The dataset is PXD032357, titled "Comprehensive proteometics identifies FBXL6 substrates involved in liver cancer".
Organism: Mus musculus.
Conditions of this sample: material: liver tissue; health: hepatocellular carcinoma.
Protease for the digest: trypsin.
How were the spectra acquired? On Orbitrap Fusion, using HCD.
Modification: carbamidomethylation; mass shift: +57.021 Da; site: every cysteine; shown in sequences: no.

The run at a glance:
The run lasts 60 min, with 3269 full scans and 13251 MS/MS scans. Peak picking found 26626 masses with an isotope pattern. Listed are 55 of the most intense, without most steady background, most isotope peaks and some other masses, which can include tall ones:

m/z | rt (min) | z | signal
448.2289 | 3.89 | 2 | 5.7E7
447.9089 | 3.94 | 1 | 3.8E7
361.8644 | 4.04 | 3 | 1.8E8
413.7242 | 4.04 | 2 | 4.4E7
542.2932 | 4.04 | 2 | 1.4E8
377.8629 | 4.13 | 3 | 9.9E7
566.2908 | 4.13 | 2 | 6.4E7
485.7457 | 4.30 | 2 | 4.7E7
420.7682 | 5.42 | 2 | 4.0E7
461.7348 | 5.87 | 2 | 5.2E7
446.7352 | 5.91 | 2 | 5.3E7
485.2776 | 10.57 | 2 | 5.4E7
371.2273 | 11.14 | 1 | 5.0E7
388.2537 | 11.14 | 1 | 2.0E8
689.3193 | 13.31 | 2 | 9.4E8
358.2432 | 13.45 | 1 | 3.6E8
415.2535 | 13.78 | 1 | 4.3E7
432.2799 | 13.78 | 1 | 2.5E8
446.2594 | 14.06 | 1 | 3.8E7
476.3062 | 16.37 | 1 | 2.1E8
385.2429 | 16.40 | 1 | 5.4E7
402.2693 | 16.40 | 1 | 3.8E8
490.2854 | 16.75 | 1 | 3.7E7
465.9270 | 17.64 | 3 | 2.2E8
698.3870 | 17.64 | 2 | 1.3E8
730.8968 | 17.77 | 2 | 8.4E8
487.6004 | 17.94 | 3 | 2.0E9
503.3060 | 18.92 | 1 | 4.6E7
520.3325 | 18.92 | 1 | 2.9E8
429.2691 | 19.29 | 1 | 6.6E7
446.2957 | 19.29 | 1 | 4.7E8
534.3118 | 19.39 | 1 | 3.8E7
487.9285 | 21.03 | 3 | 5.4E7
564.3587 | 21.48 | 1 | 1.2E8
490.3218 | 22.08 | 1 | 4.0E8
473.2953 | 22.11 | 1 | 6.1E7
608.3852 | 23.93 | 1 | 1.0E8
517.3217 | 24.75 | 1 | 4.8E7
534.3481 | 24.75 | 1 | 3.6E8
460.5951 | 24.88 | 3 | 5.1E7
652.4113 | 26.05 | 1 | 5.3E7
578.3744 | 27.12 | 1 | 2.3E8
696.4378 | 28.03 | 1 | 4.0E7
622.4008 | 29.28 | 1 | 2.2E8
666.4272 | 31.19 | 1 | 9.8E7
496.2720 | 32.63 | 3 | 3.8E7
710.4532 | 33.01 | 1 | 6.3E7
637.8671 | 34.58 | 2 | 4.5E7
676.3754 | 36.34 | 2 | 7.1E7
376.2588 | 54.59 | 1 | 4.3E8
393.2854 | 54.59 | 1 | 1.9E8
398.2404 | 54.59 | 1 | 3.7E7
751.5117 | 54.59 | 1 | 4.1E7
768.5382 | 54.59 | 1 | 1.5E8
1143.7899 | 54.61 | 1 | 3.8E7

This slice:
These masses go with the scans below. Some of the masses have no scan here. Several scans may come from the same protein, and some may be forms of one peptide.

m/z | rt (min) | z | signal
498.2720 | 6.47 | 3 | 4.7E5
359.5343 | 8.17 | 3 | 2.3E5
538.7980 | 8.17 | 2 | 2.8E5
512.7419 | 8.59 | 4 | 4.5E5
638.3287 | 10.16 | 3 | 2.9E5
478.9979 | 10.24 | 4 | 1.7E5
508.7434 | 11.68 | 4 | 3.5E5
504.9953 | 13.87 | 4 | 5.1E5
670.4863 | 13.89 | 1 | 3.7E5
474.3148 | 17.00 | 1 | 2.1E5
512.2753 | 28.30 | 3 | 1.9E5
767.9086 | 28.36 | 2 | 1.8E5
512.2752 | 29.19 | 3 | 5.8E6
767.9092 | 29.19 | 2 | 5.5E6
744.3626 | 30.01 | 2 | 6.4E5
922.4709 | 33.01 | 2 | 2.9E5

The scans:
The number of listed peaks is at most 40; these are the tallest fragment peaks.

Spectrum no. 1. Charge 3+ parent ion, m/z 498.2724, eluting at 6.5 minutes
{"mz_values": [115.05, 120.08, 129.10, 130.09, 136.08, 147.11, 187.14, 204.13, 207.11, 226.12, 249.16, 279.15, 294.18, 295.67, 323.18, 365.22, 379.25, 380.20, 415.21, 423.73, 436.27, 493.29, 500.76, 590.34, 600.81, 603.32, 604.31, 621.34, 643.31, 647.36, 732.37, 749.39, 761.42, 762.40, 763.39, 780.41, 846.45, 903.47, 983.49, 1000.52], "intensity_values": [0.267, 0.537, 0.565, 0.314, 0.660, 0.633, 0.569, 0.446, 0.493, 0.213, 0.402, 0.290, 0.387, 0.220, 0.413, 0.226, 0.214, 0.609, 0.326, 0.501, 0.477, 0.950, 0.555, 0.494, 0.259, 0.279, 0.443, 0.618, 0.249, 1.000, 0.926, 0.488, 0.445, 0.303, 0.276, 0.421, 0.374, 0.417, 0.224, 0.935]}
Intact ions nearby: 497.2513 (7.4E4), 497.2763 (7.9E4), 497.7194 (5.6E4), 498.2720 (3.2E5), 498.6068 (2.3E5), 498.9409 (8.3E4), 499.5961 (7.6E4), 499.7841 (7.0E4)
Sequence: K(+114.04)HLPGPQQQAFK - 99%
Ion assignments:
- b5+, 647.36
- b3+, 493.29
- b8+, 1000.52
- y6-NH3+, 732.37
- y1+, 147.11
- y5+, 621.34
- b2+, 380.20
- y1-H2O+, 129.10
- b8++, 500.76
- immonium F, 120.08
- y7++, 423.73
- b4+, 590.34
- y6+, 749.39
- y5-NH3+, 604.31
- y8+, 903.47
- y2+, 294.18
- y7+, 846.45
- y7-NH3++, 415.21
- y1-NH3+, 130.09
- y3+, 365.22
- b4++, 295.67
- int. PQ, 226.12

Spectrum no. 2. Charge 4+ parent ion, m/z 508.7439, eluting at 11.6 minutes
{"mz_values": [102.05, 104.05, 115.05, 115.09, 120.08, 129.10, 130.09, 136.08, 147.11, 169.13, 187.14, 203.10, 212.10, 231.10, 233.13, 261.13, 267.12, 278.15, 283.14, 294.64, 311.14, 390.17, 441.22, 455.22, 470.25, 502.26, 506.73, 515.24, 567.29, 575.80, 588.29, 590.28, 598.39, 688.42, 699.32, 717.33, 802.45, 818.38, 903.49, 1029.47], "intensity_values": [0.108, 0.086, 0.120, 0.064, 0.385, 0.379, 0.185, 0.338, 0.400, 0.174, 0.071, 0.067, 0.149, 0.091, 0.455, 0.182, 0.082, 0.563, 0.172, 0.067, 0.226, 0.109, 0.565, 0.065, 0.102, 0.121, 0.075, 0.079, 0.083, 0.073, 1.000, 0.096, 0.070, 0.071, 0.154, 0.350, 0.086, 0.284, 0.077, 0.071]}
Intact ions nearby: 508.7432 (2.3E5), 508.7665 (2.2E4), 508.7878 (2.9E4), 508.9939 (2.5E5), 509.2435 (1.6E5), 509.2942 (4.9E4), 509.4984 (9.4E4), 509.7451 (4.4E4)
Sequence: M(+15.99)LEEKK(+114.04)NPNTEFYMK - 50% or M(+15.99)LEEK(+114.04)KNPNTEFYMK - 45%
Ion assignments for the first candidate:
- y4+, 588.29
- y3+, 441.22
- y2+, 278.15
- a2+, 233.13
- y1+, 147.11
- immonium F, 120.08
- y1-H2O+, 129.10
- y5+, 717.33
- immonium Y, 136.08
- y6+, 818.38
- int. FY, 311.14
- y1-NH3+, 130.09
- b2+, 261.13
- int. FY-CO, 283.14
- y5-H2O+, 699.32
- int. NP, 212.10
- b3+, 390.17
- immonium E, 102.05
- int. TE, 231.10
- immonium M, 104.05
- y8++, 515.24
- y8-NH3++, 506.73
- y8+, 1029.47
- int. TE-CO, 203.10
- y4++, 294.64

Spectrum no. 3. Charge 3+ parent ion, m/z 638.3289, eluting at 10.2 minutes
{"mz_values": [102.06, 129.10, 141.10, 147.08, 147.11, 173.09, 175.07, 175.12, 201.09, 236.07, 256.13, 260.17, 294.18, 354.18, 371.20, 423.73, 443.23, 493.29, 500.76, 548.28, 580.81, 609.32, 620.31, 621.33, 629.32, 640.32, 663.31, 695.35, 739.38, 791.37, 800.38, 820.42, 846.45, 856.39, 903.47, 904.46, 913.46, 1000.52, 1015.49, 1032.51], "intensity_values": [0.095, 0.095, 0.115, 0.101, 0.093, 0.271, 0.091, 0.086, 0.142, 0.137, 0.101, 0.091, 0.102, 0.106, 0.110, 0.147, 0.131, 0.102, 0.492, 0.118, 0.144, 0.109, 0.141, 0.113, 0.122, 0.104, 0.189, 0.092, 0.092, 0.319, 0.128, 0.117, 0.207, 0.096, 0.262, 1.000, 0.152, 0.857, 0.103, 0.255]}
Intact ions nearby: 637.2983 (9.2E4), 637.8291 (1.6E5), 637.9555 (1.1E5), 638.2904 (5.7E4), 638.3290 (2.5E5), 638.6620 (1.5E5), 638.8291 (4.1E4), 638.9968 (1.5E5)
Against scan 1, the neutral mass is about 420.17 Da heavier. Recurring here: scan 1's y1+, y2+, y7+, y7++ and y8+. Shifted by that mass: that scan's b2+ to 800.38 (b6+ here), b3+ to 913.46 (b7+ here).
Sequence: SSVM(+15.99)K(+114.04)HLPGPQQQAFK - 99%
Ion assignments:
- y9+, 1000.52
- y9++, 500.76
- y8+, 903.47
- y7+, 846.45
- b5+, 663.31
- b7+, 913.46
- y7++, 423.73
- b6+, 800.38
- y13++, 820.42
- y15+++, 609.32
- int. PQQ, 354.18
- int. M(+15.99)K(+114.04)HL, 640.32
- int. K(+114.04)HL, 493.29
- y2+, 294.18
- a2+, 147.08
- b3-H2O+, 256.13
- y1-H2O+, 129.10
- y1+, 147.11
- b2+, 175.07

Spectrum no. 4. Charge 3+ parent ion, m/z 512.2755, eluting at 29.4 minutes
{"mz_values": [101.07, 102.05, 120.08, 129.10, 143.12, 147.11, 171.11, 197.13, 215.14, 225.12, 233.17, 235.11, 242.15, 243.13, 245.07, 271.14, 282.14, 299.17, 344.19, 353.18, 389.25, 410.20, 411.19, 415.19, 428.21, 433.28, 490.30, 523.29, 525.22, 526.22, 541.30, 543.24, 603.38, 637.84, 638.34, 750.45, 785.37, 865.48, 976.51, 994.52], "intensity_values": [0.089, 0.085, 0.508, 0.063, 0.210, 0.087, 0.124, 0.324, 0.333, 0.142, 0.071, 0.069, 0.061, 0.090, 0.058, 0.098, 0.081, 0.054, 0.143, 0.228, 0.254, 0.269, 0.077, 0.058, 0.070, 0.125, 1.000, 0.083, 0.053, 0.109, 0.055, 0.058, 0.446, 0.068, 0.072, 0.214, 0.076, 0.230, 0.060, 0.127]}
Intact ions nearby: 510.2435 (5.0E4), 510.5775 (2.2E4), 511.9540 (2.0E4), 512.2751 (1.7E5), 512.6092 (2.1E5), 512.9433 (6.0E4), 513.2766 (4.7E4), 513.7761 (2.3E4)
Sequence: ELQGLEDFITK(+114.04)K - 99%
Ion assignments:
- y3+, 490.30
- immonium F, 120.08
- y4+, 603.38
- a2+, 215.14
- b4-H2O+, 410.20
- y2+, 389.25
- y6+, 865.48
- b3-H2O+, 353.18
- y5+, 750.45
- int. GL-CO, 143.12
- int. TK(+114.04), 344.19
- b2-H2O+, 225.12
- y7+, 994.52
- int. GL, 171.11
- b2+, 243.13
- immonium Q, 101.07
- y1+, 147.11
- a1+, 102.05
- b5-H2O+, 523.29
- b7+, 785.37
- y10-NH3++, 638.34
- b4+, 428.21
- y10-H2O++, 637.84
- y1-H2O+, 129.10
- int. LQ, 242.15
- y7-H2O+, 976.51
- int. GLED, 415.19
- b5+, 541.30
- int. LQG, 299.17

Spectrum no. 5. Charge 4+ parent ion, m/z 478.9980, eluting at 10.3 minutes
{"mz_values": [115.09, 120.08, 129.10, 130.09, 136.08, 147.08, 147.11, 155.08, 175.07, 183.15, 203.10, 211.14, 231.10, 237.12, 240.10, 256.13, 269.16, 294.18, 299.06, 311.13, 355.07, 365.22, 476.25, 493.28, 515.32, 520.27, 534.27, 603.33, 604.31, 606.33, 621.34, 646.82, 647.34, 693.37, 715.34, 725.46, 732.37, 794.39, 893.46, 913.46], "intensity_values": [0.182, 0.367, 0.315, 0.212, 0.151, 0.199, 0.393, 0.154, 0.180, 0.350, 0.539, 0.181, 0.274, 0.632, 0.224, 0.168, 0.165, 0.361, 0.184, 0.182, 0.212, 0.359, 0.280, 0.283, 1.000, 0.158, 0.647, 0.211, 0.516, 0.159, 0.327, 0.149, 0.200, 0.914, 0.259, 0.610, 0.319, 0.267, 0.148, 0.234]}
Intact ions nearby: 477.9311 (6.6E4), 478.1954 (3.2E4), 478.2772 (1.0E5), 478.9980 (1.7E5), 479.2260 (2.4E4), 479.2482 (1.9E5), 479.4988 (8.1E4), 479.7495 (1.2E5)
The same neutral mass as scan 3, in a different charge state and at about the same time. Shared peaks include scan 3's b2+, b7+, y1+ and y2+.
Sequence: SSVM(+15.99)K(+114.04)HLPGPQQQAFK - 80% or SSVMK(+114.04)HLP(+15.99)GPQQQAFK - 20%
Ion assignments for the first candidate:
- b9++, 534.27
- y5-NH3+, 604.31
- y1+, 147.11
- immonium F, 120.08
- y2+, 294.18
- y3+, 365.22
- y5+, 621.34
- y6-NH3+, 732.37
- y1-H2O+, 129.10
- y4+, 493.28
- y4-NH3+, 476.25
- b7+, 913.46
- y1-NH3+, 130.09
- a2+, 147.08
- b2+, 175.07
- b3-H2O+, 256.13
- b11++, 646.82

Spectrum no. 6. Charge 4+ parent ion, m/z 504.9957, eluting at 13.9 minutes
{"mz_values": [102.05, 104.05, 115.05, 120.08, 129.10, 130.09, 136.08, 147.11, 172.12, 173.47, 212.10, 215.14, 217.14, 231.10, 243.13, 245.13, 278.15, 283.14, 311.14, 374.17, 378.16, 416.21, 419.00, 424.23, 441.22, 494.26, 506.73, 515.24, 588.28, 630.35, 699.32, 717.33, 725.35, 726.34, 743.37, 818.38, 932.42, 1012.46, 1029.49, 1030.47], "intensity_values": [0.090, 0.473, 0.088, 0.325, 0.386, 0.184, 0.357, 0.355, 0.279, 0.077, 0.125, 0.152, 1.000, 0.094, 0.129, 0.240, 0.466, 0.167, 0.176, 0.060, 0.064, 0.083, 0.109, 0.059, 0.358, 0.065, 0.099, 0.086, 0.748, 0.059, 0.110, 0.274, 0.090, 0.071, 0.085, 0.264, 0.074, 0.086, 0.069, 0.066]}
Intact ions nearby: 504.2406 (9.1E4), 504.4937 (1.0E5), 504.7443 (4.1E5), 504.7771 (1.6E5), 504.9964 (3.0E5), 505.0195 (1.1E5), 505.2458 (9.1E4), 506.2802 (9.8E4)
Sequence: MLEEK(+114.04)KNPNTEFYMK isolated at M+1 - 50% or MLEEKK(+114.04)NPNTEFYMK isolated at M+1 - 50%
Ion assignments for the first candidate:
- a2+, 217.14
- y4+, 588.28
- immonium M, 104.05
- y2+, 278.15
- y1-H2O+, 129.10
- y3+, 441.22
- immonium Y, 136.08
- y1+, 147.11
- immonium F, 120.08
- y5+, 717.33
- y6+, 818.38
- b2+, 245.13
- y1-NH3+, 130.09
- int. FY, 311.14
- int. FY-CO, 283.14
- int. LE-CO, 215.14
- int. LE, 243.13
- int. NP, 212.10
- y5-H2O+, 699.32
- y8-NH3++, 506.73
- int. TE, 231.10
- immonium E, 102.05
- y8++, 515.24
- y7+, 932.42
- int. TEF, 378.16
- b3+, 374.17

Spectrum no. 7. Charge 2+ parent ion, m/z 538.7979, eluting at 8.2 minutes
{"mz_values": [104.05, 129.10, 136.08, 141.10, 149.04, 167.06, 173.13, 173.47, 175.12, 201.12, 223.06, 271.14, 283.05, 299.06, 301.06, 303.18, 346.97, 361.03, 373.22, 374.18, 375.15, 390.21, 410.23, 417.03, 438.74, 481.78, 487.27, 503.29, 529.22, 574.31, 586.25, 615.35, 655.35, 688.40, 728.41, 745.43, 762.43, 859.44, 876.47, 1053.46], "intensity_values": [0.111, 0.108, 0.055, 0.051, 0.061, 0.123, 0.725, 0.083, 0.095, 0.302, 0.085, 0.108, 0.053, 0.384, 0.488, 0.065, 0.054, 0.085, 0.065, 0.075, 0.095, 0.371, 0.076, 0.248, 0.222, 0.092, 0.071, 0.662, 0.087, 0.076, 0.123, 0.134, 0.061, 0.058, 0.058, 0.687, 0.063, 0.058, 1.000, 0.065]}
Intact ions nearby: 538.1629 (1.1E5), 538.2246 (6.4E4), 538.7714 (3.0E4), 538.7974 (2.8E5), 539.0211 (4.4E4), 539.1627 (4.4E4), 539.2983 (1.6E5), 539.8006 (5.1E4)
Sequence: SLMK(+114.04)ISQR - 99%
Ion assignments:
- y6+, 876.47
- a2+, 173.13
- y5+, 745.43
- y4+, 503.29
- y3+, 390.21
- b2+, 201.12
- y6++, 438.74
- immonium M, 104.05
- y1+, 175.12
- b4+, 574.31
- int. MK(+114.04), 374.18
- int. LMK(+114.04), 487.27
- y2+, 303.18
- y5-NH3+, 728.41
- y6-NH3+, 859.44

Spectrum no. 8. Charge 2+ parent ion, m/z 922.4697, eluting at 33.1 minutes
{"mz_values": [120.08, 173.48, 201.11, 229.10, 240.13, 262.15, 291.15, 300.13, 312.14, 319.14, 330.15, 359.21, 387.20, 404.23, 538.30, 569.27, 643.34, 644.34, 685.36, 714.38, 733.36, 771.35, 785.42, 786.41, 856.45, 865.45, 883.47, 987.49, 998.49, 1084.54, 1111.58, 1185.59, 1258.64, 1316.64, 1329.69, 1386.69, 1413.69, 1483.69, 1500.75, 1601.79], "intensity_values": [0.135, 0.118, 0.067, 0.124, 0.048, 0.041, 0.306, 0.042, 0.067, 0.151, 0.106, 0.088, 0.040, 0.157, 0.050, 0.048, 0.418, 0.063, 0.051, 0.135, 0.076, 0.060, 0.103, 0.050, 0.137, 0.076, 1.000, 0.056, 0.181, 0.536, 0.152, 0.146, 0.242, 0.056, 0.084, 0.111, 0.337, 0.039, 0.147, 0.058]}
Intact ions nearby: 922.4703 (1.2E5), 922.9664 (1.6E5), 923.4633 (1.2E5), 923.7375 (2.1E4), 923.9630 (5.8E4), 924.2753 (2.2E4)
Sequence: K(+114.04)TNGAFIDPTFYLSR - 99%
Ion assignments:
- y7+, 883.47
- y10+, 1258.64
- y8+, 998.49
- y9+, 1111.58
- y13+, 1500.75
- immonium F, 120.08
- y12+, 1386.69
- y11+, 1329.69
- y7-H2O+, 865.45
- b6+, 733.36
- y14+, 1601.79
- y5+, 685.36
- y4+, 538.30
- y6+, 786.41
- b5-NH3+, 569.27
- y2+, 262.15
- y13-NH3+, 1483.69

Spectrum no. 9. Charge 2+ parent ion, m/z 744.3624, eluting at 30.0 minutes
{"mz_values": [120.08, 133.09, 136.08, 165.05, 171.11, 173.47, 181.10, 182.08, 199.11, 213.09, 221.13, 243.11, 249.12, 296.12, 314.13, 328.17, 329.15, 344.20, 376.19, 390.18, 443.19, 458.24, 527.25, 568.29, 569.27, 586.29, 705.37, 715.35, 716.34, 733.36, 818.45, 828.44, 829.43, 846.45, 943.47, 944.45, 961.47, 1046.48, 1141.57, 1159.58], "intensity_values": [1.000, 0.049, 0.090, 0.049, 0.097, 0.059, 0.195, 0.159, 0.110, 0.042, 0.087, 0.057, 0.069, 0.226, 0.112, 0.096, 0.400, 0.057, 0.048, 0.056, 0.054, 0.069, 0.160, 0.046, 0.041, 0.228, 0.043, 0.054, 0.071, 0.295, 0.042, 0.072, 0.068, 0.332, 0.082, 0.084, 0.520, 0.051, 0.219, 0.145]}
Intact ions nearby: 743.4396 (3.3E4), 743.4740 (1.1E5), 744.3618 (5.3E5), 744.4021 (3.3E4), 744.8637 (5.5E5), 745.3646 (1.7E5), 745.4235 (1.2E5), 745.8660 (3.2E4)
Relative to scan 8, this peptide measures about 356.21 Da lighter. The peaks in common include scan 8's b6+. Shifted by that mass: that scan's y4+ to 182.08 (y1+ here), y5+ to 329.15 (y2+ here), y7+ to 527.25 (y4+ here).
Sequence: K(+114.04)TNGAFIDPTFY - 99%
Ion assignments:
- immonium F, 120.08
- b8+, 961.47
- y2+, 329.15
- b7+, 846.45
- b6+, 733.36
- b5+, 586.29
- int. DPT-H2O, 296.12
- b10-H2O+, 1141.57
- int. PT-H2O, 181.10
- y4+, 527.25
- y1+, 182.08
- b10+, 1159.58
- int. DPT, 314.13
- int. PT, 199.11
- int. PT-CO, 171.11
- immonium Y, 136.08
- int. TF-CO, 221.13
- b8-NH3+, 944.45
- b8-H2O+, 943.47
- b7-H2O+, 828.44
- b6-NH3+, 716.34
- b3+, 458.24
- int. TF, 249.12
- b7-NH3+, 829.43
- b2+, 344.20
- int. NGA, 243.11
- int. NGAF, 390.18
- b6-H2O+, 715.35
- int. FID, 376.19
- b5-H2O+, 568.29
- a6+, 705.37
- a7+, 818.45
- int. DP, 213.09
- b5-NH3+, 569.27

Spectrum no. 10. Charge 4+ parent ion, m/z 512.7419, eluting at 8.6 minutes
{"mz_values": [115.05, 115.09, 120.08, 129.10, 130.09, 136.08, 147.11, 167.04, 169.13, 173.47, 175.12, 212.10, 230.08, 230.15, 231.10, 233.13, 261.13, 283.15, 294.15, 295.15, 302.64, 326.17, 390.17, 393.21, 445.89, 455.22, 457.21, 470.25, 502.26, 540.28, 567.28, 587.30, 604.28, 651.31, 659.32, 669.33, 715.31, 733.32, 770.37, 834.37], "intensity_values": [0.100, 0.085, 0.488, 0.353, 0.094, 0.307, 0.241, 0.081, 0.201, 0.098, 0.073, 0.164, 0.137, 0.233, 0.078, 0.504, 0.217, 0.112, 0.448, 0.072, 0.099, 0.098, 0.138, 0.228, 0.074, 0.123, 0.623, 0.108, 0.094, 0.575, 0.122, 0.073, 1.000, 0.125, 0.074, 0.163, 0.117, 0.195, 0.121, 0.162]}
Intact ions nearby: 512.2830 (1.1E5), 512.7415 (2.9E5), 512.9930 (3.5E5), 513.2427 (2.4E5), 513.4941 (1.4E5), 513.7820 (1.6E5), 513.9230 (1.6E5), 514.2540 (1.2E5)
Sequence: M(+15.99)LEEKK(+114.04)NPNTEFYM(+15.99)K - 55% or M(+15.99)LEEK(+114.04)KNPNTEFYM(+15.99)K - 40%
Ion assignments for the first candidate:
- y4+, 604.28
- y3+, 457.21
- y4-CH4SO+, 540.28
- a2+, 233.13
- immonium F, 120.08
- y2+, 294.15
- y1-H2O+, 129.10
- immonium Y, 136.08
- y1+, 147.11
- y2-CH4SO+, 230.15
- y3-CH4SO+, 393.21
- b2+, 261.13
- y5+, 733.32
- int. NP, 212.10
- y5-CH4SO+, 669.33
- y6+, 834.37
- b3+, 390.17
- y6-CH4SO+, 770.37
- y5-H2O+, 715.31
- y4++, 302.64
- b3-CH4SO+, 326.17
- y1-NH3+, 130.09
- int. TE, 231.10

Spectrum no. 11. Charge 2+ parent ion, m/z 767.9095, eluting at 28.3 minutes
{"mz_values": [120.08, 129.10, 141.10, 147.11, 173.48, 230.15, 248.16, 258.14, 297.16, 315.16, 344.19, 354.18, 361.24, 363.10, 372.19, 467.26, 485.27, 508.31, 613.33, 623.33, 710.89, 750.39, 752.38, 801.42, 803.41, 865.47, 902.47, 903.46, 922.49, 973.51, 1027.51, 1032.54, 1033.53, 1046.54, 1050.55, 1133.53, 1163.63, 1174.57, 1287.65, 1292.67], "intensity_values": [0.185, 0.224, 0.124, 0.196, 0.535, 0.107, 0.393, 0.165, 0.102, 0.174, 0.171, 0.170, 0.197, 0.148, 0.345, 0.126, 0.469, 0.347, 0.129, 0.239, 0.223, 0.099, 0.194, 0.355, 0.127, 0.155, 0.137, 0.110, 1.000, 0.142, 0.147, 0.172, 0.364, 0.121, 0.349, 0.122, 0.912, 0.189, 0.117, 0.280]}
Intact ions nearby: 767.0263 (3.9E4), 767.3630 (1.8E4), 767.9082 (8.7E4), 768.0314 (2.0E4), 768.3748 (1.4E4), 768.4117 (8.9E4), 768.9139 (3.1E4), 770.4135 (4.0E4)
Sequence: K(+114.04)ELQGLEDFITK - 99%
Ion assignments:
- y8+, 922.49
- y10+, 1163.63
- b3+, 485.27
- y2+, 248.16
- y9-NH3+, 1033.53
- y9+, 1050.55
- y4+, 508.31
- b2+, 372.19
- y11+, 1292.67
- y5+, 623.33
- y1-H2O+, 129.10
- y3+, 361.24
- y1+, 147.11
- y6+, 752.38
- b9+, 1174.57
- immonium F, 120.08
- y9-H2O+, 1032.54
- a2+, 344.19
- b2-H2O+, 354.18
- y7+, 865.47
- b8+, 1027.51
- b4+, 613.33
- b3-H2O+, 467.26
- b10+, 1287.65
- y2-H2O+, 230.15

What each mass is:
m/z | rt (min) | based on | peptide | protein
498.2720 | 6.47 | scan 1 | K(+114.04)HLPGPQQQAFK | Cyp2a4 (or a close relative)
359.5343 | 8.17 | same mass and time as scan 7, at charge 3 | SLMK(+114.04)ISQR | Cyp2a4 (or a close relative)
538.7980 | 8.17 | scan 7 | SLMK(+114.04)ISQR | Cyp2a4 (or a close relative)
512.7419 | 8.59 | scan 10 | M(+15.99)LEEKK(+114.04)NPNTEFYM(+15.99)K (site uncertain) | Cyp2a4 (or a close relative)
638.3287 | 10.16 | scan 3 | SSVM(+15.99)K(+114.04)HLPGPQQQAFK | Cyp2a4 (or a close relative)
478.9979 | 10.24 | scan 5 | SSVM(+15.99)K(+114.04)HLPGPQQQAFK (site uncertain) | Cyp2a4 (or a close relative)
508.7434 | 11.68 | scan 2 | M(+15.99)LEEKK(+114.04)NPNTEFYMK (site uncertain) | Cyp2a4 (or a close relative)
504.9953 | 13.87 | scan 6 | MLEEK(+114.04)KNPNTEFYMK isolated at M+1 (site uncertain) | Cyp2a4 (or a close relative)
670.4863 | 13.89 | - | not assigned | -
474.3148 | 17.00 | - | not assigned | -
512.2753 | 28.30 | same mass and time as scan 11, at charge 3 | K(+114.04)ELQGLEDFITK | Cyp2a4 (or a close relative)
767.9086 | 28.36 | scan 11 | K(+114.04)ELQGLEDFITK | Cyp2a4 (or a close relative)
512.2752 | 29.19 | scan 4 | ELQGLEDFITK(+114.04)K | Cyp2a4 (or a close relative)
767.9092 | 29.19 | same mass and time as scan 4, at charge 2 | ELQGLEDFITK(+114.04)K | Cyp2a4 (or a close relative)
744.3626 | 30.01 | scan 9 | K(+114.04)TNGAFIDPTFY | Cyp2a4 (or a close relative)
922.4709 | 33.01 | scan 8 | K(+114.04)TNGAFIDPTFYLSR | Cyp2a4 (or a close relative)

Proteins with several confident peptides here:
- Scans 1, 2, 3, 4, 5, 6, 7, 8, 9, 10 and 11: 8 peptides of Cytochrome P450 2A4 (Cyp2a4, P15392). These scans cover residues 57-64, 162-176, 224-251 and 275-289 of its 494 residues. Each could also come from a close relative.